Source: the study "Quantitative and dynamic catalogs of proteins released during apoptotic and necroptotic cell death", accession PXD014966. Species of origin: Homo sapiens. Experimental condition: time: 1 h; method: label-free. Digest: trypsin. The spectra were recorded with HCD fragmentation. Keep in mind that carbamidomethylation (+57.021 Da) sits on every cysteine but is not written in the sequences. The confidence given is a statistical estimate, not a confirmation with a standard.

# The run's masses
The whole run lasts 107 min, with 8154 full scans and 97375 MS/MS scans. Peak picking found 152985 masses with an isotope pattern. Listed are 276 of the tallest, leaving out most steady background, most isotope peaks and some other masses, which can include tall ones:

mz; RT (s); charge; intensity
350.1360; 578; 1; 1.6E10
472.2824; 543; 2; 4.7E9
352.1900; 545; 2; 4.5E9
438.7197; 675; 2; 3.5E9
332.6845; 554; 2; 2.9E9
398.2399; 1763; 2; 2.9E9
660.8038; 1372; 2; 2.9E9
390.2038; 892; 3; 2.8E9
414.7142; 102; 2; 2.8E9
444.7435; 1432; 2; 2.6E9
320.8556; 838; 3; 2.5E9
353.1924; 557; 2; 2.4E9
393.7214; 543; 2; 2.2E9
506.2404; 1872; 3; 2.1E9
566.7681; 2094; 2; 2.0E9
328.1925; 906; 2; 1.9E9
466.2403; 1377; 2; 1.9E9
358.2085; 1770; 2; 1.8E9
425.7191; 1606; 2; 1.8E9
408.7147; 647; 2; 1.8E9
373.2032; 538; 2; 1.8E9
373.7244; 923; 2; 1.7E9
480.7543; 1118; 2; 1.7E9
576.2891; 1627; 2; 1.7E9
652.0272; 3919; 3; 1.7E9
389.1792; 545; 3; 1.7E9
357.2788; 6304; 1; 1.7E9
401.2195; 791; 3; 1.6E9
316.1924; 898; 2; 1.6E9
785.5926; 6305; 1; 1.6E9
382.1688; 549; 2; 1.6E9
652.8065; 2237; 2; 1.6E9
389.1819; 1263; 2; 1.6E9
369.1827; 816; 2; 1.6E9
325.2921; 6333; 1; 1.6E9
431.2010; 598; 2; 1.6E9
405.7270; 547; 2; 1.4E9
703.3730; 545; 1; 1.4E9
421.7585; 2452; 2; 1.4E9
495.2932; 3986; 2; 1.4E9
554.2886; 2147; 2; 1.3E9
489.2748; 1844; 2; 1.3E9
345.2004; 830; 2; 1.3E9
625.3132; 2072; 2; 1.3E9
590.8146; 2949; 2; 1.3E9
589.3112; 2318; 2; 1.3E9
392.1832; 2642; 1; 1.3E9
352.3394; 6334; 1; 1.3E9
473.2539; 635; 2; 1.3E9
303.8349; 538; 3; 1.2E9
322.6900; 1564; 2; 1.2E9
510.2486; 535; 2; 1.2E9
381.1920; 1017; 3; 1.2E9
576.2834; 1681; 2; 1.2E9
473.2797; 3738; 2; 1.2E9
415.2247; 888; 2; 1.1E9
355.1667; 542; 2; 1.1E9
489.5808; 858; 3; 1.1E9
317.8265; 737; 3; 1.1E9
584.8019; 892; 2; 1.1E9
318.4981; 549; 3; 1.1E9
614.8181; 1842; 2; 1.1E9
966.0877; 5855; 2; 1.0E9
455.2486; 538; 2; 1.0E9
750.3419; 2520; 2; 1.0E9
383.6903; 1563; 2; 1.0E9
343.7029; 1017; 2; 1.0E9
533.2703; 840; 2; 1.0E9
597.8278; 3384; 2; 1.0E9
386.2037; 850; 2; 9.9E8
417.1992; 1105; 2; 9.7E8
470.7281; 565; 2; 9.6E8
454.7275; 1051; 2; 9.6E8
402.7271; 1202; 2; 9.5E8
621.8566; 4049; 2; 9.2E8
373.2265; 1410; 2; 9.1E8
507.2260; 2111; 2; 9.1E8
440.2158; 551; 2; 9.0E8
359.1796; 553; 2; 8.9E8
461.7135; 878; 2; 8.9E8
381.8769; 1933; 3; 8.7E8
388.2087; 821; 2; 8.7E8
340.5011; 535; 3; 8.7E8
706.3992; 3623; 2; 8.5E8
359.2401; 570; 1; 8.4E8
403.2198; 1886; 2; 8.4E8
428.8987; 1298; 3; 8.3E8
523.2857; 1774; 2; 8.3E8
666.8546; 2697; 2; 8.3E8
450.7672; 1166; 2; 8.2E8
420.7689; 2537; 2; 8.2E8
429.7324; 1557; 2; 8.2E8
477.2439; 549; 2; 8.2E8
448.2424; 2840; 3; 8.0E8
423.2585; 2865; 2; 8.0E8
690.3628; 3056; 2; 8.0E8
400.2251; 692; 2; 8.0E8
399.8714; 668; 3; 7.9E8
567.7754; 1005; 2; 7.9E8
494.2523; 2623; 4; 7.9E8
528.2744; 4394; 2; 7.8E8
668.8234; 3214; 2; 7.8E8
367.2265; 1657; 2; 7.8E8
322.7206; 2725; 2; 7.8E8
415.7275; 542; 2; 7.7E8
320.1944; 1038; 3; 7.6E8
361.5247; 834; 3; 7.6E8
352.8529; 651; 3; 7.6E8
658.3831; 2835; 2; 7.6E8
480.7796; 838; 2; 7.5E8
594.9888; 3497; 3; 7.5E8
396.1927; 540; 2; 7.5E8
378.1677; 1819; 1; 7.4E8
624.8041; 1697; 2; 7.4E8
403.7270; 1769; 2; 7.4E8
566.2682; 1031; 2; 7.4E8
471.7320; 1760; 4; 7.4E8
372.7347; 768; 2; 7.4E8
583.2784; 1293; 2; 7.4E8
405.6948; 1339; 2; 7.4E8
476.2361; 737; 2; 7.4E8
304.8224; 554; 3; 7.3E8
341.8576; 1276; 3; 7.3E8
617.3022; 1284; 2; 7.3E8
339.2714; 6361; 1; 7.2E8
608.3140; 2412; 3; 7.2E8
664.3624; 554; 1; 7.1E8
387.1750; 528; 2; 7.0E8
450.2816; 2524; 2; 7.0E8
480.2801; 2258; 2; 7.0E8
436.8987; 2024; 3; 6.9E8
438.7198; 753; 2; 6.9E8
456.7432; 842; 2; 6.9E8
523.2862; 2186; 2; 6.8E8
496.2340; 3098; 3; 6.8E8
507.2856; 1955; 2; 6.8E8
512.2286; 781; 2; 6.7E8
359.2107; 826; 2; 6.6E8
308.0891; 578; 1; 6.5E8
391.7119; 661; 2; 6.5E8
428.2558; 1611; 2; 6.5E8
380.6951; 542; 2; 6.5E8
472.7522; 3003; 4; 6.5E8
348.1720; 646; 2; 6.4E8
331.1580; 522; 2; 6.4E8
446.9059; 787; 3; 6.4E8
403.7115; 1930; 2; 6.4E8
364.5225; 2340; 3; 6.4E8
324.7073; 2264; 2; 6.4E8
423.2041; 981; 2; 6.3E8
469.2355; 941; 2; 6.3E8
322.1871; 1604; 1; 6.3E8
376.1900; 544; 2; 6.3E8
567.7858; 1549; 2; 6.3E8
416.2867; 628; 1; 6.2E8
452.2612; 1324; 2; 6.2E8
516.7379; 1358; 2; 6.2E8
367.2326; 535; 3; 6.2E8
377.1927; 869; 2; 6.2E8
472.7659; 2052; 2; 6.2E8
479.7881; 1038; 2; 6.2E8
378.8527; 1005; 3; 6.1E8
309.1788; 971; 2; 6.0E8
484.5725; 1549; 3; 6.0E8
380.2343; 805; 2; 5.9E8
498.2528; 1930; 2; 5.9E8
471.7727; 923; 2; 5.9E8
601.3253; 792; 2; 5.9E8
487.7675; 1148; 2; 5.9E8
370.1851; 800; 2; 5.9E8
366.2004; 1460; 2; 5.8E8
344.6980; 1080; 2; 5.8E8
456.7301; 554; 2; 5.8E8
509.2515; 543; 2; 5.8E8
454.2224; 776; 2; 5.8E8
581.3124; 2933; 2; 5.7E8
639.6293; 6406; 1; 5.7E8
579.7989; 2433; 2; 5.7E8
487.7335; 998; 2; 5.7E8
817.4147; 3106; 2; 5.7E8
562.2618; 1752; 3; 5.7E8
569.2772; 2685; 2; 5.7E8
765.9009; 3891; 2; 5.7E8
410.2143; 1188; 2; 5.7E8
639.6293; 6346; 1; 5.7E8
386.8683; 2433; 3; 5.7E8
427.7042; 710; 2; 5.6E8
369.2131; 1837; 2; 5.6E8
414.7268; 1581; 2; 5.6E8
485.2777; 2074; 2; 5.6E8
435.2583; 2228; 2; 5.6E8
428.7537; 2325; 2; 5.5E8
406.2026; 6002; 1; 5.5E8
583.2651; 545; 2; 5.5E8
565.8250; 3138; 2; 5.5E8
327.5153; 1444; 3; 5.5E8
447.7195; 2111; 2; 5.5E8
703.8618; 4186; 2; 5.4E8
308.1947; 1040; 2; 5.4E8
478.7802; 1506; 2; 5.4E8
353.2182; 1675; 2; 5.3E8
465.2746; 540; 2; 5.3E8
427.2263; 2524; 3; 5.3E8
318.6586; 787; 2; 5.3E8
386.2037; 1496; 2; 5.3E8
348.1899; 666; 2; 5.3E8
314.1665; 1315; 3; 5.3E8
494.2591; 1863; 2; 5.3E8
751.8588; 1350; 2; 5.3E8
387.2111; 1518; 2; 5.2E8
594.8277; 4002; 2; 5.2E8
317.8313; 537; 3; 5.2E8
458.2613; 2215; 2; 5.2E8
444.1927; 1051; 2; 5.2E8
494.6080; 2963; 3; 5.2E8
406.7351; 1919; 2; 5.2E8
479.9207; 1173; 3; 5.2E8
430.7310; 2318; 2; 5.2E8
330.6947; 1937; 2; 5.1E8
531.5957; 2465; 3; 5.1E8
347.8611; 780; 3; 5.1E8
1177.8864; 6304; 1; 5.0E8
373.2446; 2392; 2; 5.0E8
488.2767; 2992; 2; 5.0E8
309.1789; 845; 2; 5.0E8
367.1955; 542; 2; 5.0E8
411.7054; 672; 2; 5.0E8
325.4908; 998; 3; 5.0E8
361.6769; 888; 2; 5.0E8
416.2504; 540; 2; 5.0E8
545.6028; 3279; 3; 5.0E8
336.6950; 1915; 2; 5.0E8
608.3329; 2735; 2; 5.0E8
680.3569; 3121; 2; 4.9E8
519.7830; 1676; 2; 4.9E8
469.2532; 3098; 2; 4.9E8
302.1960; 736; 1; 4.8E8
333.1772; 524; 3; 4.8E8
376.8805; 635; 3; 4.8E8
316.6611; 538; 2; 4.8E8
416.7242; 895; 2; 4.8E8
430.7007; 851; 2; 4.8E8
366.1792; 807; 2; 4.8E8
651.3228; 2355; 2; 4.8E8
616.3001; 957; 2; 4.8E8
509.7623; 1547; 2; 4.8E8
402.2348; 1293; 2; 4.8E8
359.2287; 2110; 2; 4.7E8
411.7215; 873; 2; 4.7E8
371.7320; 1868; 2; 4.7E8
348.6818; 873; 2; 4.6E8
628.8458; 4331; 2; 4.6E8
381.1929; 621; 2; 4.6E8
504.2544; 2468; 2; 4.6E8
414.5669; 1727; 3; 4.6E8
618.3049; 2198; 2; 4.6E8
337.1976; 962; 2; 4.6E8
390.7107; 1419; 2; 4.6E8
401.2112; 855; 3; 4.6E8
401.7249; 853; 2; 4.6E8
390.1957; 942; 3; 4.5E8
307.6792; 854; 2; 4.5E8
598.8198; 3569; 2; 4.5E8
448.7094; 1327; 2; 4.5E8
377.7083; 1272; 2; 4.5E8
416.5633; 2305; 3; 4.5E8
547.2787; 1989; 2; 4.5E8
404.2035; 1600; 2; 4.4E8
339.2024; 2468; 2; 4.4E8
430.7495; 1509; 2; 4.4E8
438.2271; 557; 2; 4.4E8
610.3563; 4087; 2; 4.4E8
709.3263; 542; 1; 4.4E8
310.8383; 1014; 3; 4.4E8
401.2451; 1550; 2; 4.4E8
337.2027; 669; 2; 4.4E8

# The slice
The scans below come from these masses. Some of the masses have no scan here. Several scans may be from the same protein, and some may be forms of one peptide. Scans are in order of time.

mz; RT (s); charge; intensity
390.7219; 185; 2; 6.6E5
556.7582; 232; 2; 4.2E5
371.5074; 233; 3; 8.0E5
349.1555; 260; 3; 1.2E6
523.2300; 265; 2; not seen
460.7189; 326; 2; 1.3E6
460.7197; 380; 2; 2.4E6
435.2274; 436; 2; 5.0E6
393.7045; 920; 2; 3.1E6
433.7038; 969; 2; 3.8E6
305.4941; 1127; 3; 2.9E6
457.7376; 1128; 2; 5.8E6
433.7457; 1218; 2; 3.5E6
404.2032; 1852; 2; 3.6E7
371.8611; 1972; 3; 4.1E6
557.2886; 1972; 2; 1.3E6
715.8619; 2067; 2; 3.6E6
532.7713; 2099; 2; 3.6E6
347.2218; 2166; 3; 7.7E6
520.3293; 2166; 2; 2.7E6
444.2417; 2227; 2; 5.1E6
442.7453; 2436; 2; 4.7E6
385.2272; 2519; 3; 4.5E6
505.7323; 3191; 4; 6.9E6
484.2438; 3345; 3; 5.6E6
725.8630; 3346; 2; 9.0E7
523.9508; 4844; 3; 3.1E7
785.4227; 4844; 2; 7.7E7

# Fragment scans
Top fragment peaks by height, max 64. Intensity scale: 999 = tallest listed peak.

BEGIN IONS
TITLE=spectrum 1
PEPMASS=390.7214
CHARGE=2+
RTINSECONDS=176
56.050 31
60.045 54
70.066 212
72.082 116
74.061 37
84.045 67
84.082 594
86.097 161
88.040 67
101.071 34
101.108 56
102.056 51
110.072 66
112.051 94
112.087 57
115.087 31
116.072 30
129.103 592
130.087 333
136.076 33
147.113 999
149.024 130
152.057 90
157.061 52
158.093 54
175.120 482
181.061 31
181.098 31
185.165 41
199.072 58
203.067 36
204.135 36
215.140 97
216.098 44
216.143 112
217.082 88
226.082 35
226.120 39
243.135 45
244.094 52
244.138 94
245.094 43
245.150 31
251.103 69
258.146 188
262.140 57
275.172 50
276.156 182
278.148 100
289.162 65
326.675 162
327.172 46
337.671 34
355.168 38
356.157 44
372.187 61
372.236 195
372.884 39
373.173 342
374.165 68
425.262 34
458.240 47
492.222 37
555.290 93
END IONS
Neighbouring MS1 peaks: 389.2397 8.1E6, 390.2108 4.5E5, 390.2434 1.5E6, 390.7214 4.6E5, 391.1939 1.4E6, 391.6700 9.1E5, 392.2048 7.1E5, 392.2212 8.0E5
Peak labels:
175.120 → y1 +R
458.240 → y4 +PGE
555.290 → y5 +P
278.148 → y5^2
326.675 → y6^2 +P
158.093 → y1-17
101.108 → a1
70.066 → imm. P
84.045 → imm. E-18
84.082 → imm. K-17
102.056 → imm. E
112.087 → imm. R-17
Proposed peptide: KPPPGER
P(correct): 95%
From: Serine/arginine repetitive matrix protein 2 (SRRM2, Q9UQ35)

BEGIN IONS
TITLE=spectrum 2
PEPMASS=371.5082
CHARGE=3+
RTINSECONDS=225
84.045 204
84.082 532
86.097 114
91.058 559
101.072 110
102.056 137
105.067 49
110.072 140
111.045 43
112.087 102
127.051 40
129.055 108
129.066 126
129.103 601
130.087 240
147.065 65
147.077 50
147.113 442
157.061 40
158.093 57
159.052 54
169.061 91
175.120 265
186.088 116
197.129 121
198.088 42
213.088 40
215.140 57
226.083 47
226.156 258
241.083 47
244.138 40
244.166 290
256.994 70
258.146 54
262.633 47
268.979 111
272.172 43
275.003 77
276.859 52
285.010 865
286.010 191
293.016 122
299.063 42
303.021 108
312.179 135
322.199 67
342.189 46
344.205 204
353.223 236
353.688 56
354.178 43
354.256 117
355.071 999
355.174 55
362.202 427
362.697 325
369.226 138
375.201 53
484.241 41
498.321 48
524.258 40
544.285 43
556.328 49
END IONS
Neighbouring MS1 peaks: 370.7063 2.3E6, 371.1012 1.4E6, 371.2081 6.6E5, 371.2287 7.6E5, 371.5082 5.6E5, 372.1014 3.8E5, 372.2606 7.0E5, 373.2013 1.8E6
Peak labels:
175.120 → y1 +R
312.179 → y2 +H
524.258 → y4 +PD
262.633 → y4^2
186.088 → b2 +GQ
169.061 → b2-17
158.093 → a2
84.045 → imm. Q-17
101.072 → imm. Q
110.072 → imm. H
112.087 → imm. R-17
Proposed peptide: GQSQTSPDHR
P(correct): 90%
From: Serine/arginine repetitive matrix protein 2 (SRRM2, Q9UQ35)

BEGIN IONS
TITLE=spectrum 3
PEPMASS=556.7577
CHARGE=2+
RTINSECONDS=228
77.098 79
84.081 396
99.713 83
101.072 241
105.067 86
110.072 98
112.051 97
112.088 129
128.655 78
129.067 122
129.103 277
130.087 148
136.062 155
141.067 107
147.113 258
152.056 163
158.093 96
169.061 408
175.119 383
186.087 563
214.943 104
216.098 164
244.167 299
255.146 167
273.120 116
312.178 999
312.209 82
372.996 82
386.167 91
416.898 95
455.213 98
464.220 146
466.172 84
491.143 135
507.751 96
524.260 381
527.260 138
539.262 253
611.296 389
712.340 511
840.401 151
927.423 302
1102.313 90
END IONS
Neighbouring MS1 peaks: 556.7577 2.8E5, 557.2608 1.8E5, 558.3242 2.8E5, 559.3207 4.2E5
The same neutral mass as scan 2, at another charge and at about the same time. Recurring here: scan 2's b2, y1, y2 and y4.
Peak labels:
175.119 → y1 +R
312.178 → y2 +H
524.260 → y4 +PD
611.296 → y5 +S
712.340 → y6 +T
840.401 → y7 +Q
927.423 → y8 +S
464.220 → y8^2
186.087 → b2 +GQ
273.120 → b3 +S
455.213 → y8-18^2
169.061 → b2-17
158.093 → a2
216.098 → internal QS
101.072 → imm. Q
110.072 → imm. H
112.088 → imm. R-17
Proposed peptide: GQSQTSPDHR
P(correct): 99%
From: Serine/arginine repetitive matrix protein 2 (SRRM2, Q9UQ35)

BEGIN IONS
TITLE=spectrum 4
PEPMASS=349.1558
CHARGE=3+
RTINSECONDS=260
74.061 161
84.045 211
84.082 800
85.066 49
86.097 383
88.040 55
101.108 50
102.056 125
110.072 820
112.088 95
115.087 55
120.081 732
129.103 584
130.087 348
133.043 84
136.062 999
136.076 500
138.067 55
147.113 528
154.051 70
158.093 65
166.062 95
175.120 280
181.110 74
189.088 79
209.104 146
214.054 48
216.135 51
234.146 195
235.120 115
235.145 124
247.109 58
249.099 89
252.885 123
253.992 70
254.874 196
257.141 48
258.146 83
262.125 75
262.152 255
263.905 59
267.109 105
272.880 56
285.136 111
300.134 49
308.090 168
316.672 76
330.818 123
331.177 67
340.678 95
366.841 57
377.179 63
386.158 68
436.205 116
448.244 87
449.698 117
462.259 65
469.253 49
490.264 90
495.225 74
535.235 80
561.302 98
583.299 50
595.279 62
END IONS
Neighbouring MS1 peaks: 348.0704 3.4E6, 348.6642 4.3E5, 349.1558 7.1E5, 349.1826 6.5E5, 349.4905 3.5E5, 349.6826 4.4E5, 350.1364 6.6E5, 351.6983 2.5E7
Peak labels:
147.113 → y1 +K
74.061 → y1^2
495.225 → y4 +CST
449.698 → y7^2 +HEH
300.134 → y7^3
285.136 → b2 +FH
129.103 → y1-18
130.087 → y1-17
257.141 → a2
84.045 → imm. E-18
84.082 → imm. K-17
101.108 → imm. K
102.056 → imm. E
110.072 → imm. H
120.081 → imm. F
133.043 → imm. C(cam)
Proposed peptide: FHEHCSTK
P(correct): 95%
From: RAF proto-oncogene serine/threonine-protein kinase (RAF1, P04049)

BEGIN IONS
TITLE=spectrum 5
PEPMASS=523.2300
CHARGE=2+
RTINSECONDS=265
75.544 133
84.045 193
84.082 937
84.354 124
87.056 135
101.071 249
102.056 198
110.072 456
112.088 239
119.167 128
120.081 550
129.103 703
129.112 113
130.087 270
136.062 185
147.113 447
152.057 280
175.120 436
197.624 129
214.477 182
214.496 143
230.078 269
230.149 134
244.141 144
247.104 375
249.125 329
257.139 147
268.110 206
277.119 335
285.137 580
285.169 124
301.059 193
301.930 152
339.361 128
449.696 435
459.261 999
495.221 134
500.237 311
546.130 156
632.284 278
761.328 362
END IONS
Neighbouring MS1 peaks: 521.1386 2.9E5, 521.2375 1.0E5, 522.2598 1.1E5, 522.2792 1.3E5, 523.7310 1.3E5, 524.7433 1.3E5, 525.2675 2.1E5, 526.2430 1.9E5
The same neutral mass as scan 4, at another charge and at about the same time. Recurring here: scan 4's b2, y1, y4 and y7^2.
Peak labels:
147.113 → y1 +K
495.221 → y4 +CST
632.284 → y5 +H
761.328 → y6 +E
449.696 → y7^2 +H
285.137 → b2 +FH
129.103 → y1-18
130.087 → y1-17
230.149 → y2-18
257.139 → a2
84.045 → imm. E-18
84.082 → imm. K-17
102.056 → imm. E
110.072 → imm. H
120.081 → imm. F
Proposed peptide: FHEHCSTK
P(correct): 99%
From: RAF proto-oncogene serine/threonine-protein kinase (RAF1, P04049)

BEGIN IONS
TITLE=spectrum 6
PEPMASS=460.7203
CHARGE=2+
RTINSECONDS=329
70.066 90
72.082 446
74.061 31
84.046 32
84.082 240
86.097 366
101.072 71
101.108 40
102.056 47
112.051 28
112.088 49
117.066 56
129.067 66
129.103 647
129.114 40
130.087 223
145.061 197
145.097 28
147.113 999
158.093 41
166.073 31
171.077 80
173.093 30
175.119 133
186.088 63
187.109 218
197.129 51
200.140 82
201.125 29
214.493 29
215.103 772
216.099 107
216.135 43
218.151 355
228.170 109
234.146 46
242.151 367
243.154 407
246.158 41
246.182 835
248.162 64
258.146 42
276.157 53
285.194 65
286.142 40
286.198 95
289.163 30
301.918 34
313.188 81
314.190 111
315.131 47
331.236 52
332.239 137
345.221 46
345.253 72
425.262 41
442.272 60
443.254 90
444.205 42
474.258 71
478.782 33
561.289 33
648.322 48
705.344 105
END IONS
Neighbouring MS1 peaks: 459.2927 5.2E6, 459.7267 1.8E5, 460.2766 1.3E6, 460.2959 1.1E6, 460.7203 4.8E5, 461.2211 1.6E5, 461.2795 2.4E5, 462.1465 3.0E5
Peak labels:
147.113 → y1 +K
248.162 → y2 +T
474.258 → y4 +PE
561.289 → y5 +S
648.322 → y6 +S
705.344 → y7 +G
145.061 → b2 +SG
216.099 → b3 +A
129.103 → y1-18
130.087 → y1-17
117.066 → a2
186.088 → internal GAG
70.066 → imm. P
74.061 → imm. T
84.046 → imm. E-18
84.082 → imm. K-17
101.108 → imm. K
102.056 → imm. E
Proposed peptide: SGAGSSPETK
P(correct): 99%
From: Serine/arginine repetitive matrix protein 2 (SRRM2, Q9UQ35)

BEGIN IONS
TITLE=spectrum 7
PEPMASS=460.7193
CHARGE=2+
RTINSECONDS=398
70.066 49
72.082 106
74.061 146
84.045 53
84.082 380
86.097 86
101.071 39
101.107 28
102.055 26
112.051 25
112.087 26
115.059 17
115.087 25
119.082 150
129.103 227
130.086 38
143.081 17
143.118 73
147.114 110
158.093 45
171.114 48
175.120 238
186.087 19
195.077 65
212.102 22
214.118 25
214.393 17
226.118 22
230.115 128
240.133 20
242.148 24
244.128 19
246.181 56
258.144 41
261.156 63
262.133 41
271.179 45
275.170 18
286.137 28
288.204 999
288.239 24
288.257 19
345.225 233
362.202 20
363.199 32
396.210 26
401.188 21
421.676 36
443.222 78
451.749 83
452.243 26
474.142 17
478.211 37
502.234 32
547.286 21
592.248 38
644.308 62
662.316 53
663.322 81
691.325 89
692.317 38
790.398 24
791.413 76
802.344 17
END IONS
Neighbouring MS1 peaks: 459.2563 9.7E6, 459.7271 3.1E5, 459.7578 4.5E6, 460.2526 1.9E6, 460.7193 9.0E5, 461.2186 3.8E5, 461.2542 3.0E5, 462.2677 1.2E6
Peak labels:
147.114 → y1 +K
478.211 → y4 +SED
592.248 → y5 +N
691.325 → y6 +V
230.115 → b2 +TQ
443.222 → b4 +VN
129.103 → y1-18
130.086 → y1-17
244.128 → y2-18
802.344 → y7-17
401.188 → y7-18^2
212.102 → b2-18
74.061 → a1
72.082 → imm. V
84.045 → imm. E-18
84.082 → imm. K-17
101.071 → imm. Q
101.107 → imm. K
102.055 → imm. E
Proposed peptide: TQVNSEDK
P(correct): 98%
From: Large ribosomal subunit protein eL8 (RPL7A, P62424)

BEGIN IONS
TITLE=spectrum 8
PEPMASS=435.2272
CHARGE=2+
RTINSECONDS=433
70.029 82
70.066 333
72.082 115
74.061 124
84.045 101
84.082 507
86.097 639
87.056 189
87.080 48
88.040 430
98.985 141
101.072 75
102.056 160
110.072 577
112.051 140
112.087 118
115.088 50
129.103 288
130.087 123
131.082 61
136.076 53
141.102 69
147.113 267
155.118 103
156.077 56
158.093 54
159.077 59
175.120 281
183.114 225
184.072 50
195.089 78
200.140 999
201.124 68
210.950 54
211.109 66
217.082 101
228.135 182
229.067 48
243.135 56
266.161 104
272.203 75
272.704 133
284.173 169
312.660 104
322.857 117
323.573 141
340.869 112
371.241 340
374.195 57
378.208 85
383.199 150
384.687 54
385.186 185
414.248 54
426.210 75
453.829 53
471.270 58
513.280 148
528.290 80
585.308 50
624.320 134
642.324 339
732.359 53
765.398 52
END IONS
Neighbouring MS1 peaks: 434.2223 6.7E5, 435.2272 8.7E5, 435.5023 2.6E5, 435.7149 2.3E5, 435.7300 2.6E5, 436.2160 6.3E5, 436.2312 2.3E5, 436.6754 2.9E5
Peak labels:
147.113 → y1 +K
284.173 → y2 +H
513.280 → y4 +TQ
642.324 → y5 +E
378.208 → y6^2 +L
228.135 → b2 +NL
129.103 → y1-18
130.087 → y1-17
266.161 → y2-18
312.660 → y5-18^2
211.109 → b2-17
87.056 → a1
200.140 → a2
74.061 → imm. T
84.045 → imm. E-18
84.082 → imm. K-17
86.097 → imm. L/I
101.072 → imm. Q
102.056 → imm. E
110.072 → imm. H
Proposed peptide: NLETQHK
P(correct): 98%
From: CCAAT/enhancer-binding protein beta (CEBPB, P17676)

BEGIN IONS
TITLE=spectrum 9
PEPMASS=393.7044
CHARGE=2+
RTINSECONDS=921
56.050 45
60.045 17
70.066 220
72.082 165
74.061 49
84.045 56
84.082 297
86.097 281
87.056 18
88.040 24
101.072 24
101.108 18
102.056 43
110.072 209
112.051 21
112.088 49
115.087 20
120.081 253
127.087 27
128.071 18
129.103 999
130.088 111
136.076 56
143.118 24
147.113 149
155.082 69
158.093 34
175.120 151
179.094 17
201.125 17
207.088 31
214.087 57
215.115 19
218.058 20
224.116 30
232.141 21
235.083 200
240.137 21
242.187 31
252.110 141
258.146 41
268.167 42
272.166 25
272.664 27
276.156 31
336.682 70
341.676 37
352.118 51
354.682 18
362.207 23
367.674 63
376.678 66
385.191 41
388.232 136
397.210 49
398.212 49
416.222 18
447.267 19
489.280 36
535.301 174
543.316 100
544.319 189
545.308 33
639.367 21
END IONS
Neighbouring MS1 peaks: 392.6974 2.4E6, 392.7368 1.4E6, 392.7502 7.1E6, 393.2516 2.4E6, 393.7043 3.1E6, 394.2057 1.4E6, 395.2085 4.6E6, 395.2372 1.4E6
Peak labels:
175.120 → y1 +R
232.141 → y2 +G
388.232 → y4 +GV
535.301 → y5 +F
336.682 → y6^2 +H
252.110 → b2 +NH
158.093 → y1-17
215.115 → y2-17
235.083 → b2-17
87.056 → a1
224.116 → a2
385.191 → parent-17^2
72.082 → imm. V
110.072 → imm. H
112.088 → imm. R-17
120.081 → imm. F
Proposed peptide: NHFGVGR
P(correct): 99%
From: Beta/gamma crystallin domain-containing protein 1 (CRYBG1, Q9Y4K1)

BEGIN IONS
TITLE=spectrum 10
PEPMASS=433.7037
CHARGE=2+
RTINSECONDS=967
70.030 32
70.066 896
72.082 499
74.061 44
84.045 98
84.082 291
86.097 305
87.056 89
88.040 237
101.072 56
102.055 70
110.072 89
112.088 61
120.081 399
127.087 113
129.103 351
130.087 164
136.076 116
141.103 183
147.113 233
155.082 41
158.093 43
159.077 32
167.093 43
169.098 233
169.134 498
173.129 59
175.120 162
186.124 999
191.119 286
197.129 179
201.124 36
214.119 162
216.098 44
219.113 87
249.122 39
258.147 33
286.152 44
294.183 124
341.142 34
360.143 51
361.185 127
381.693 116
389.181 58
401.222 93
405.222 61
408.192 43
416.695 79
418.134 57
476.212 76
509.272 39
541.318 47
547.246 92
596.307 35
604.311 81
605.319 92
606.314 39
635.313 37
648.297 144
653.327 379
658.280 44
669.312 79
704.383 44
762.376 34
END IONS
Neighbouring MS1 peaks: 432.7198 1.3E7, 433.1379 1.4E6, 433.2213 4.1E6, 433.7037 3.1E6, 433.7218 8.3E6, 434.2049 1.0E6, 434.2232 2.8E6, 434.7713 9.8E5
Peak labels:
175.120 → y1 +R
361.185 → y3 +GE
476.212 → y4 +D
547.246 → y5 +A
648.297 → y6 +T
219.113 → b2 +AF
158.093 → y1-17
286.152 → y2-18
389.181 → y7-18^2
191.119 → a2
74.061 → imm. T
84.045 → imm. E-18
88.040 → imm. D
102.055 → imm. E
112.088 → imm. R-17
120.081 → imm. F
Proposed peptide: AFTADGER
P(correct): 80%
Alternative assignments: none of these 20%
From: Stress-70 protein, mitochondrial (HSPA9, P38646), if the peptide is right

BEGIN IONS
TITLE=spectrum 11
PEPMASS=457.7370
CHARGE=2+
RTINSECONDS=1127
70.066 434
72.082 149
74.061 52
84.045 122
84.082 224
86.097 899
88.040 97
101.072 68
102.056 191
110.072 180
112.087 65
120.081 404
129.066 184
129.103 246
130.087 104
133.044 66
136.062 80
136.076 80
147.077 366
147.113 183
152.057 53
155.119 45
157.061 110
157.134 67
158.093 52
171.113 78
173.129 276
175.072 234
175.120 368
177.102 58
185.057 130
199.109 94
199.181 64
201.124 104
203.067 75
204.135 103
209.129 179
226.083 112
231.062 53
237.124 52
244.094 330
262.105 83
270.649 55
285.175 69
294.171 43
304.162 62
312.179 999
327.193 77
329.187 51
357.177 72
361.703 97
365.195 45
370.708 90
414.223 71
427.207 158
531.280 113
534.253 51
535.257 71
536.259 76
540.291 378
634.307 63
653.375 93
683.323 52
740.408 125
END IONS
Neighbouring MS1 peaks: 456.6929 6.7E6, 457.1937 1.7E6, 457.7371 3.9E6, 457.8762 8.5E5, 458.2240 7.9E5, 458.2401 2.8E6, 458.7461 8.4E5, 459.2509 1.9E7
Peak labels:
175.120 → y1 +R
312.179 → y2 +H
427.207 → y3 +D
540.291 → y4 +L
270.649 → y4^2
653.375 → y5 +I
327.193 → y5^2
740.408 → y6 +S
370.708 → y6^2
414.223 → y7^2 +S
175.072 → b2 +SS
262.105 → b3 +S
158.093 → y1-17
361.703 → y6-18^2
157.061 → b2-18
244.094 → b3-18
357.177 → b4-18
147.077 → a2
173.129 → internal SI-28
201.124 → internal SI
86.097 → imm. L/I
88.040 → imm. D
110.072 → imm. H
112.087 → imm. R-17
Proposed peptide: SSSILDHR
P(correct): 99%
From: Dual specificity protein phosphatase 12 (DUSP12, Q9UNI6)

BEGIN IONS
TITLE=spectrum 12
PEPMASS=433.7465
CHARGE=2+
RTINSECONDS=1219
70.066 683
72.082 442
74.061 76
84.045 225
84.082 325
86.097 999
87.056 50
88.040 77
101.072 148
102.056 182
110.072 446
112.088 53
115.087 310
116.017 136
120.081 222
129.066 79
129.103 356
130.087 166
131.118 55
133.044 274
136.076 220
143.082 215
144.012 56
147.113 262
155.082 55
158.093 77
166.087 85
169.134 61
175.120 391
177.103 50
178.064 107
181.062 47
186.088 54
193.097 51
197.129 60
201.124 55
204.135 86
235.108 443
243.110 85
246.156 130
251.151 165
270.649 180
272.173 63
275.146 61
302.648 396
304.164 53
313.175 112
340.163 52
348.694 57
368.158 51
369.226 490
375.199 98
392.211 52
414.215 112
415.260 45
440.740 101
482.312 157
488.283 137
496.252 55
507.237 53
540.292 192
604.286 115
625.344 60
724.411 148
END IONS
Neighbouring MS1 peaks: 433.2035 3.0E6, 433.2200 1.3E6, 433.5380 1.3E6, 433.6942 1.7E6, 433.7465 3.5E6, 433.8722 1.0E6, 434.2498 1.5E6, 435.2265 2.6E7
Peak labels:
175.120 → y1 +R
272.173 → y2 +P
369.226 → y3 +P
482.312 → y4 +L
724.411 → y7 +GGQ
143.082 → b2 +AA
158.093 → y1-17
368.158 → b5-17
115.087 → a2
186.088 → internal AGG
243.110 → internal GGQ
70.066 → imm. P
84.045 → imm. Q-17
86.097 → imm. L/I
101.072 → imm. Q
112.088 → imm. R-17
Proposed peptide: AAGGQLPPR
P(correct): 99%
From: Leucine-rich repeat-containing protein 47 (LRRC47, Q8N1G4)

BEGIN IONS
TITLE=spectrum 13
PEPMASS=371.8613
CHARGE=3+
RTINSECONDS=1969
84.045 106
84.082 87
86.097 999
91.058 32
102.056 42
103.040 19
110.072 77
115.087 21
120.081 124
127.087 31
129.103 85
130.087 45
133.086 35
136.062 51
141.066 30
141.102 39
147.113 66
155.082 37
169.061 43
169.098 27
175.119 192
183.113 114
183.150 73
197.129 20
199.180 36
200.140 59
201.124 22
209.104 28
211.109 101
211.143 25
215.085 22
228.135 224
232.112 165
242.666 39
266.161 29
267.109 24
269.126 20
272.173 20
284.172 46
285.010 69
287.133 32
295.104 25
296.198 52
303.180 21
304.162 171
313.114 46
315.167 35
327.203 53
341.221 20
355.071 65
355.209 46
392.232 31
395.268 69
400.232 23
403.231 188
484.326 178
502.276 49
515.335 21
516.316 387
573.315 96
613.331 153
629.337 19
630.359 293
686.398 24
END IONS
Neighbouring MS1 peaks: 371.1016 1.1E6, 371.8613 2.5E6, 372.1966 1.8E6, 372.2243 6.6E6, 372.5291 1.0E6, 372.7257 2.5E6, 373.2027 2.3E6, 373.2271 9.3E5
Peak labels:
147.113 → y1 +K
284.172 → y2 +H
355.209 → y3 +A
502.276 → y4 +F
573.315 → y5 +A
686.398 → y6 +I
392.232 → y7^2 +P
129.103 → y1-18
130.087 → y1-17
266.161 → y2-18
169.061 → b2-18
313.114 → b4-18
102.056 → a1
84.045 → imm. E-18
84.082 → imm. K-17
86.097 → imm. L/I
110.072 → imm. H
120.081 → imm. F
Proposed peptide: EGSGPIAFAHK
P(correct): 99%
From: Dual specificity protein phosphatase 12 (DUSP12, Q9UNI6)

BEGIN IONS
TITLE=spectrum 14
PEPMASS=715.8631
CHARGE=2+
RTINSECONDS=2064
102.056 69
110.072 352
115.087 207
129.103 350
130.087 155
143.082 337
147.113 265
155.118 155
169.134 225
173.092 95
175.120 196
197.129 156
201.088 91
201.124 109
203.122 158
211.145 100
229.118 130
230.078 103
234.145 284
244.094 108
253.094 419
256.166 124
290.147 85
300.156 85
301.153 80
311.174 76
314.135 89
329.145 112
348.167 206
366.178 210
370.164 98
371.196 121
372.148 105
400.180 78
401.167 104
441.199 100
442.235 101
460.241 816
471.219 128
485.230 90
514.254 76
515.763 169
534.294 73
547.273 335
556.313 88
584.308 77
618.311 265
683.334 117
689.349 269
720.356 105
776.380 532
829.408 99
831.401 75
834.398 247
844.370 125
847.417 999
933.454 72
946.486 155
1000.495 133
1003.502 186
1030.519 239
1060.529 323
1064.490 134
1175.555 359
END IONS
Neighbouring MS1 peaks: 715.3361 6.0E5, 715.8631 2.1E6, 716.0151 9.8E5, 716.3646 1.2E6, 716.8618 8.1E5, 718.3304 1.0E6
Peak labels:
147.113 → y1 +K
234.145 → y2 +S
460.241 → y4 +PE
547.273 → y5 +S
618.311 → y6 +A
689.349 → y7 +A
776.380 → y8 +S
847.417 → y9 +A
946.486 → y10 +V
1003.502 → y11 +G
1060.529 → y12 +G
1175.555 → y13 +D
143.082 → b2 +AA
256.166 → b3 +L
371.196 → b4 +D
584.308 → b7 +GGV
129.103 → y1-18
130.087 → y1-17
442.235 → y4-18
829.408 → y9-18
115.087 → a2
556.313 → a7
201.124 → internal LD-28
229.118 → internal LD
230.078 → internal DGG
300.156 → internal ALD
301.153 → internal ASAA
314.135 → internal SPE
329.145 → internal DGGV
401.167 → internal SPES
102.056 → imm. E
Proposed peptide: AALDGGVASAASPESK
P(correct): 99%
From: Beta/gamma crystallin domain-containing protein 1 (CRYBG1, Q9Y4K1)

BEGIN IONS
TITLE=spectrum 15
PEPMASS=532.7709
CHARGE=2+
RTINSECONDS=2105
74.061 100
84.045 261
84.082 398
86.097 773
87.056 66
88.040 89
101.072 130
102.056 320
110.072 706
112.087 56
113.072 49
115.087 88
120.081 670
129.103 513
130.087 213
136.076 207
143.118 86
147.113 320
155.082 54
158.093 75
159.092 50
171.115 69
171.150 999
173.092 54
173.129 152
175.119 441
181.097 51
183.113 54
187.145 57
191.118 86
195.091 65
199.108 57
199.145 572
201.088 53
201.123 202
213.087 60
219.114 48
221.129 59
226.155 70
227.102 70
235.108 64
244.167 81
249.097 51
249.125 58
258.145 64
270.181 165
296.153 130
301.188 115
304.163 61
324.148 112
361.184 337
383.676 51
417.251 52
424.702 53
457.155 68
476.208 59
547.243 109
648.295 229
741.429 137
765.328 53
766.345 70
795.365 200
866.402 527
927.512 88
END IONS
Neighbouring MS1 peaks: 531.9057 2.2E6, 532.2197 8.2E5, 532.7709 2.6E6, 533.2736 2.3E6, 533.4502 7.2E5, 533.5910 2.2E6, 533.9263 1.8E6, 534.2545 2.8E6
Peak labels:
175.119 → y1 +R
304.163 → y2 +E
361.184 → y3 +G
476.208 → y4 +D
547.243 → y5 +A
648.295 → y6 +T
795.365 → y7 +F
866.402 → y8 +A
199.145 → b2 +VV
270.181 → b3 +A
417.251 → b4 +F
158.093 → y1-17
424.702 → y8-18^2
171.150 → a2
74.061 → imm. T
84.045 → imm. E-18
88.040 → imm. D
102.056 → imm. E
112.087 → imm. R-17
120.081 → imm. F
Proposed peptide: VVAFTADGER
P(correct): 99%
From: Stress-70 protein, mitochondrial (HSPA9, P38646)

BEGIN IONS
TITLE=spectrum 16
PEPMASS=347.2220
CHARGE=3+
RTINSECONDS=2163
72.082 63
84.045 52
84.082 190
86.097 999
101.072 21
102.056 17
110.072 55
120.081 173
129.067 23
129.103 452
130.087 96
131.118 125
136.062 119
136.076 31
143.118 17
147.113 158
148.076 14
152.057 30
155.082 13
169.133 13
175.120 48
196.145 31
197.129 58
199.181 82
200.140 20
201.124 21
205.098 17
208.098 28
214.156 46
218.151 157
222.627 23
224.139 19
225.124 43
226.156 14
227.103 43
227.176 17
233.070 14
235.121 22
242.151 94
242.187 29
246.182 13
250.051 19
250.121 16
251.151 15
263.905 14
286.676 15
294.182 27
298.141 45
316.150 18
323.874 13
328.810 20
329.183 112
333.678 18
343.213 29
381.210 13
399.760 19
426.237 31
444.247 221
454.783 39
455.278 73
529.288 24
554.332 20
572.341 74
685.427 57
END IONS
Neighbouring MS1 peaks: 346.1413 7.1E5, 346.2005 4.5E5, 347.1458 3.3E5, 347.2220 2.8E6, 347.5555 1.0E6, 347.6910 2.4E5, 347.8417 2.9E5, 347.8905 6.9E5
Peak labels:
147.113 → y1 +K
218.151 → y2 +A
444.247 → y4 +PE
222.627 → y4^2
572.341 → y5 +K
286.676 → y5^2
685.427 → y6 +L
343.213 → y6^2
399.760 → y7^2 +I
242.151 → b2 +LQ
129.103 → y1-18
130.087 → y1-17
200.140 → y2-18
201.124 → y2-17
329.183 → y3-18
426.237 → y4-18
554.332 → y5-18
454.783 → y8-18^2
455.278 → y8-17^2
224.139 → b2-18
225.124 → b2-17
214.156 → a2
199.181 → internal IL-28
226.156 → internal KP
227.103 → internal PE
227.176 → internal IL
242.187 → internal LK
298.141 → internal PEA
84.045 → imm. E-18
84.082 → imm. K-17
86.097 → imm. L/I
101.072 → imm. Q
102.056 → imm. E
Proposed peptide: LQILKPEAK
P(correct): 99%
From: Dual specificity protein phosphatase 12 (DUSP12, Q9UNI6)

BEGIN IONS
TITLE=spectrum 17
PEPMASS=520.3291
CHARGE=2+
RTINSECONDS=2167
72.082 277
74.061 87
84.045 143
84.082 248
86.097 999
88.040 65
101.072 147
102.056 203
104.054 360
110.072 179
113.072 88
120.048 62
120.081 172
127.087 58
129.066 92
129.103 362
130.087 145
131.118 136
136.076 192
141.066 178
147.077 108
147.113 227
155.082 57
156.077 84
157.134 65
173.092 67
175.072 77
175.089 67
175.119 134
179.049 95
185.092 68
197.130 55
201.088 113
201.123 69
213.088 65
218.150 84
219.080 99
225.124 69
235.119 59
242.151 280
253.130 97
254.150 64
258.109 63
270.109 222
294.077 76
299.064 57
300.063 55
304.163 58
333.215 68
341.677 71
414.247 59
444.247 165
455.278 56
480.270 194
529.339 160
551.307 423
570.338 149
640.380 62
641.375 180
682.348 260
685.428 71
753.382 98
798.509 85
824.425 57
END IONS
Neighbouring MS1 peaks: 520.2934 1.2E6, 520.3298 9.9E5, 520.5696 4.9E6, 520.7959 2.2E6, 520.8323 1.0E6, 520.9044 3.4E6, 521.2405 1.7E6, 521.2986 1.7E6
The same neutral mass as scan 16, in a different charge state and at about the same time. Shared peaks include that scan's b2, y1, y2, y4 and y6.
Peak labels:
147.113 → y1 +K
218.150 → y2 +A
444.247 → y4 +PE
685.428 → y6 +LK
798.509 → y7 +I
242.151 → b2 +LQ
129.103 → y1-18
130.087 → y1-17
201.123 → y2-17
455.278 → y8-17^2
225.124 → b2-17
84.045 → imm. E-18
84.082 → imm. K-17
86.097 → imm. L/I
101.072 → imm. Q
102.056 → imm. E
Proposed peptide: LQILKPEAK
P(correct): 99%
From: Dual specificity protein phosphatase 12 (DUSP12, Q9UNI6)

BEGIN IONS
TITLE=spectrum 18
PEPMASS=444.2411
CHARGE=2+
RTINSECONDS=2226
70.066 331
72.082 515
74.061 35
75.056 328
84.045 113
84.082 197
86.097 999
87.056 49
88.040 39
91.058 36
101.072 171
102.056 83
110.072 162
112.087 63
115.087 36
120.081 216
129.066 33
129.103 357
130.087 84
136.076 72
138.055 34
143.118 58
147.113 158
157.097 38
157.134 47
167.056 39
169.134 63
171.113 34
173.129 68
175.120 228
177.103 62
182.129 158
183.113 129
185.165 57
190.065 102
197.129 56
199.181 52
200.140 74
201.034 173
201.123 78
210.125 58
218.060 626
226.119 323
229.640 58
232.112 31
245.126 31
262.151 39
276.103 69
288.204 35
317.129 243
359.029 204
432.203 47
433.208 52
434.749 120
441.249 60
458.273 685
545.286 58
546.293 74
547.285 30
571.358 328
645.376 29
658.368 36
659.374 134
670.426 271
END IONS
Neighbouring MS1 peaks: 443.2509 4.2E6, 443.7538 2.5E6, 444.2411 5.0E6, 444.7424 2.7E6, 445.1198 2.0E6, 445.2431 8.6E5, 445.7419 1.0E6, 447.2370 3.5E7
Peak labels:
175.120 → y1 +R
262.151 → y2 +S
458.273 → y4 +PV
229.640 → y4^2
571.358 → y5 +L
670.426 → y6 +V
218.060 → b2 +GC
317.129 → b3 +V
245.126 → y2-17
441.249 → y4-17
190.065 → a2
169.134 → internal PV-28
197.129 → internal PV
70.066 → imm. P
72.082 → imm. V
86.097 → imm. L/I
112.087 → imm. R-17
Proposed peptide: GCVLPVSR
P(correct): 99%
From: Beta/gamma crystallin domain-containing protein 1 (CRYBG1, Q9Y4K1)

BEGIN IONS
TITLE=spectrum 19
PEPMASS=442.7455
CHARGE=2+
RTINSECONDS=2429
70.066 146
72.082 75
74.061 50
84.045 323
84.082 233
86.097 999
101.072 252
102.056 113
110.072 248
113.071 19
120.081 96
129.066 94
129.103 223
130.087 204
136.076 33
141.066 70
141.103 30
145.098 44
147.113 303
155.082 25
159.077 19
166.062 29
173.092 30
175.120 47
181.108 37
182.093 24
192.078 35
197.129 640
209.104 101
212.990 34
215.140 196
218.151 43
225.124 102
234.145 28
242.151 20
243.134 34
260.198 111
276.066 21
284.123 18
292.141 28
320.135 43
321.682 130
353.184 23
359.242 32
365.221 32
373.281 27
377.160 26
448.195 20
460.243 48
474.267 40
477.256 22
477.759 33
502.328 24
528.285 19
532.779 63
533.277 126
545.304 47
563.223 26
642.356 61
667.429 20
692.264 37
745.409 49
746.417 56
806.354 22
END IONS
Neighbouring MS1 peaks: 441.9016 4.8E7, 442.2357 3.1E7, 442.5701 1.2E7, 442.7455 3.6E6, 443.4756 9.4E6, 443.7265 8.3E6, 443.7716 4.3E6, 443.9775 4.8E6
Peak labels:
175.120 → y1 +R
359.242 → y3 +LA
474.267 → y4 +D
545.304 → y5 +A
642.356 → y6 +P
321.682 → y6^2
243.134 → b2 +EL
225.124 → b2-18
102.056 → a1
215.140 → a2
284.123 → internal PAD
70.066 → imm. P
84.045 → imm. E-18
86.097 → imm. L/I
Proposed peptide: ELPADLAR
P(correct): 99%
From: Leucine-rich repeat-containing protein 47 (LRRC47, Q8N1G4)

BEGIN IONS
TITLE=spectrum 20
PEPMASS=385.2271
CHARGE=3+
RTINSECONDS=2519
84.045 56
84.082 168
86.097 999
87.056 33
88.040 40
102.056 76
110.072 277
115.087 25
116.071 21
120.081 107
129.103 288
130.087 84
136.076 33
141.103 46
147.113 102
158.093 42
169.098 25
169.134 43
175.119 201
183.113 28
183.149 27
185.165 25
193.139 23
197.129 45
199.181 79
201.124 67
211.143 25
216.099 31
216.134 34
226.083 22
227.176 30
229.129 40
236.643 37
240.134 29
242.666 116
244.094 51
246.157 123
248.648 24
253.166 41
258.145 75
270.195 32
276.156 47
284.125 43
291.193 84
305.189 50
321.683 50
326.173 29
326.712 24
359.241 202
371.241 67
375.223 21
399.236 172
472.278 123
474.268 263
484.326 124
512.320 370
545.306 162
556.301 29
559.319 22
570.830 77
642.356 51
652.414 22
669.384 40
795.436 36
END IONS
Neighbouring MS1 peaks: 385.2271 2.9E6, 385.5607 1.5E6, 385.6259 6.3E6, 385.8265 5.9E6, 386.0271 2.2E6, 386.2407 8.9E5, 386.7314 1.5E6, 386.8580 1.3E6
Against scan 19, this peptide measures about 269.18 Da heavier. Shared peaks include scan 19's y1, y3, y4, y5, y6 and y6^2. Shifted by that mass: that scan's b2 to 512.320 (b4 here).
Peak labels:
175.119 → y1 +R
246.157 → y2 +A
359.241 → y3 +L
474.268 → y4 +D
545.306 → y5 +A
642.356 → y6 +P
321.683 → y6^2
270.195 → b2 +LR
399.236 → b3 +E
512.320 → b4 +L
305.189 → b5^2 +P
795.436 → b7 +AD
158.093 → y1-17
229.129 → y2-17
253.166 → b2-17
371.241 → a3
484.326 → a4
141.103 → internal PA-28
169.098 → internal PA
183.149 → internal LP-28
211.143 → internal LP
284.125 → internal PAD
84.045 → imm. E-18
86.097 → imm. L/I
88.040 → imm. D
102.056 → imm. E
Proposed peptide: LRELPADLAR
P(correct): 99%
From: Leucine-rich repeat-containing protein 47 (LRRC47, Q8N1G4)

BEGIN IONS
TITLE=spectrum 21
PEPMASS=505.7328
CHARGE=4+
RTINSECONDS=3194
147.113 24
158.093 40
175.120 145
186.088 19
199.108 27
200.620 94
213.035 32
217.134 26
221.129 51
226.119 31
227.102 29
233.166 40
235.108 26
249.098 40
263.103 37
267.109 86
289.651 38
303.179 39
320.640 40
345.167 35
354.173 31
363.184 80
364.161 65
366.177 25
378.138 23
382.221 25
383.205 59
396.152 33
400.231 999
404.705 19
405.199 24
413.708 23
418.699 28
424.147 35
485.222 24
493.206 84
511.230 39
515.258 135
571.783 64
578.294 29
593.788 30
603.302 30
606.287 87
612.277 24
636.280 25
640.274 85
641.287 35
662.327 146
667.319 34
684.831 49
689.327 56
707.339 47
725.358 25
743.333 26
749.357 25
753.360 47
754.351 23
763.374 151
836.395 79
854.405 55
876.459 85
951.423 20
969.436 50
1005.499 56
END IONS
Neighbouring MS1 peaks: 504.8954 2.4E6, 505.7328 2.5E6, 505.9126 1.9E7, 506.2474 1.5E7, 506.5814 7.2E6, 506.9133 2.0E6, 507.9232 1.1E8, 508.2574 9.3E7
Peak labels:
175.120 → y1 +R
303.179 → y2 +Q
400.231 → y3 +P
200.620 → y3^2
515.258 → y4 +D
836.395 → y7 +SSF
418.699 → y7^2
662.327 → b7
749.357 → b8 +S
158.093 → y1-17
382.221 → y3-18
383.205 → y3-17
366.177 → y6-18^2
226.119 → internal PQ
235.108 → internal SF
263.103 → internal FD
Proposed peptide: AAFGISDSYVDGSSFDPQR as its M+1 isotope
P(correct): 90%
From: Serine/arginine repetitive matrix protein 2 (SRRM2, Q9UQ35)

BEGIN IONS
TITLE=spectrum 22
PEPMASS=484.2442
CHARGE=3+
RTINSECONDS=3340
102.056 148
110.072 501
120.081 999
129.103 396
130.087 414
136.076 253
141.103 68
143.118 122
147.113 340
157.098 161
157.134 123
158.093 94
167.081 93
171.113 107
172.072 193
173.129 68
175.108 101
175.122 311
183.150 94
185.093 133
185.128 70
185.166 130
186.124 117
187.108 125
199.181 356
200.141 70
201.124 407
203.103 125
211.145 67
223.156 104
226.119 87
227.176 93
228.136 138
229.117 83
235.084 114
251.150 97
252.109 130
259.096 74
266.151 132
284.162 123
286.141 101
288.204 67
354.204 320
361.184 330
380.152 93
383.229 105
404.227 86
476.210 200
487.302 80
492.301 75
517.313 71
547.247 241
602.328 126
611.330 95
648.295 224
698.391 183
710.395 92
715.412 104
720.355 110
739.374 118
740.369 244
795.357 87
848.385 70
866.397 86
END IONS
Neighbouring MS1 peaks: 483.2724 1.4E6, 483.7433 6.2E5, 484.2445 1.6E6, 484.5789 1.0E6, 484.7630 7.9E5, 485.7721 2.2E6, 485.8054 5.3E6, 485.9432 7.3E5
Relative to scan 15, this peptide measures about 386.18 Da heavier. Shared peaks include scan 15's y1, y3, y4, y5, y6, y7 and y8.
Peak labels:
175.122 → y1 +R
361.184 → y3 +GE
476.210 → y4 +D
547.247 → y5 +A
648.295 → y6 +T
795.357 → y7 +F
866.397 → y8 +A
203.103 → b2 +TT
158.093 → y1-17
848.385 → y8-18
185.093 → b2-18
175.108 → a2
266.151 → internal PSV-18
284.162 → internal PSV
286.141 → internal TPS
383.229 → internal PSVV
102.056 → imm. E
120.081 → imm. F
Proposed peptide: TTPSVVAFTADGER
P(correct): 99%
From: Stress-70 protein, mitochondrial (HSPA9, P38646)

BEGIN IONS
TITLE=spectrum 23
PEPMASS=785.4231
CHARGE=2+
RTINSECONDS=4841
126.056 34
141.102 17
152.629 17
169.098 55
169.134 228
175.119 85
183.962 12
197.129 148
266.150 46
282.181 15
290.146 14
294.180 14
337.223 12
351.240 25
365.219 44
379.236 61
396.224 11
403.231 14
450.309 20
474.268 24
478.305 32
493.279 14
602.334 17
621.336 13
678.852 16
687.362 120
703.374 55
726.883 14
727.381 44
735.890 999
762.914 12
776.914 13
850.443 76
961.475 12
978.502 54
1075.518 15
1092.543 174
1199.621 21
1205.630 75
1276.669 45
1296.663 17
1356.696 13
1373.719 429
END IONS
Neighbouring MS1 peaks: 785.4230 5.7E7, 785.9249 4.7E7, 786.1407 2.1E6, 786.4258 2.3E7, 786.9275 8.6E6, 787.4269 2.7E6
Peak labels:
175.119 → y1 +R
290.146 → y2 +D
403.231 → y3 +L
474.268 → y4 +A
703.374 → y6 +TQ
850.443 → y7 +F
978.502 → y8 +Q
1092.543 → y9 +N
1205.630 → y10 +I
1276.669 → y11 +A
1373.719 → y12 +P
687.362 → y12^2
735.890 → y13^2 +P
197.129 → b2 +VP
294.180 → b3 +P
365.219 → b4 +A
478.305 → b5 +I
961.475 → y8-17
1075.518 → y9-17
1356.696 → y12-17
678.852 → y12-17^2
726.883 → y13-18^2
727.381 → y13-17^2
169.134 → a2
337.223 → a4
450.309 → a5
776.914 → parent-17^2
141.102 → internal PA-28
169.098 → internal PA
266.150 → internal PPA
282.181 → internal PAI
379.236 → internal PPAI
396.224 → internal PAIN
493.279 → internal PPAIN
621.336 → internal PPAINQ
Proposed peptide: VPPAINQFTQALDR
P(correct): 99%
From: Large ribosomal subunit protein eL8 (RPL7A, P62424)

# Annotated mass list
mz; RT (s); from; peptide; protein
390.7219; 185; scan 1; KPPPGER; SRRM2
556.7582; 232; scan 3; GQSQTSPDHR; SRRM2
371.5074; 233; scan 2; GQSQTSPDHR; SRRM2
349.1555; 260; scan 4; FHEHCSTK; RAF1
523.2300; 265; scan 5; FHEHCSTK; RAF1
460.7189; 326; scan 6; SGAGSSPETK; SRRM2
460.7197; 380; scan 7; TQVNSEDK; RPL7A
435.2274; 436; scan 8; NLETQHK; CEBPB
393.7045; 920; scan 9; NHFGVGR; CRYBG1
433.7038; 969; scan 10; AFTADGER (uncertain); HSPA9, if the peptide is right
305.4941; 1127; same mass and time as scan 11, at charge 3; SSSILDHR; DUSP12
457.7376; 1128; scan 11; SSSILDHR; DUSP12
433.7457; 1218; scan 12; AAGGQLPPR; LRRC47
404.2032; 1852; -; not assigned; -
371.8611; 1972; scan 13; EGSGPIAFAHK; DUSP12
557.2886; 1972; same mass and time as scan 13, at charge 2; EGSGPIAFAHK; DUSP12
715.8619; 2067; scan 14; AALDGGVASAASPESK; CRYBG1
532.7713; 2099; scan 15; VVAFTADGER; HSPA9
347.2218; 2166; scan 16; LQILKPEAK; DUSP12
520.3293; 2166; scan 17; LQILKPEAK; DUSP12
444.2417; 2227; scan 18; GCVLPVSR; CRYBG1
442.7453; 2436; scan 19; ELPADLAR; LRRC47
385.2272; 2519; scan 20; LRELPADLAR; LRRC47
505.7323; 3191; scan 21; AAFGISDSYVDGSSFDPQR as its M+1 isotope; SRRM2
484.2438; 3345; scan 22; TTPSVVAFTADGER; HSPA9
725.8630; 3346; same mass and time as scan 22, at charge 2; TTPSVVAFTADGER; HSPA9
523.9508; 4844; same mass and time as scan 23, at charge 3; VPPAINQFTQALDR; RPL7A
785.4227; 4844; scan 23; VPPAINQFTQALDR; RPL7A

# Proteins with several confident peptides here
- Scans 1, 2, 3, 6 and 21: 4 peptides of Serine/arginine repetitive matrix protein 2 (SRRM2, Q9UQ35). These scans cover residues 137-155, 1059-1068, 1214-1223 and 2667-2673 of its 2752 residues.
- Scans 7 and 23: 2 peptides of Large ribosomal subunit protein eL8 (RPL7A, P62424). These scans cover residues 76-89 and 205-212 of its 266 residues.
- Scans 9, 14 and 18: 3 peptides of Beta/gamma crystallin domain-containing protein 1 (CRYBG1, Q9Y4K1). These scans cover residues 472-487, 626-632 and 910-917 of its 2131 residues.
- Scans 11, 13, 16 and 17: 3 peptides of Dual specificity protein phosphatase 12 (DUSP12, Q9UNI6). These scans cover residues 145-153 and 231-249 of its 340 residues.
- Scans 12, 19 and 20: 3 peptides of Leucine-rich repeat-containing protein 47 (LRRC47, Q8N1G4). These scans cover residues 37-45 and 141-150 of its 583 residues.
- Scans 15 and 22: 2 peptides of Stress-70 protein, mitochondrial (HSPA9, P38646). These scans cover residues 86-99 of its 679 residues. Scan 10 may belong here too.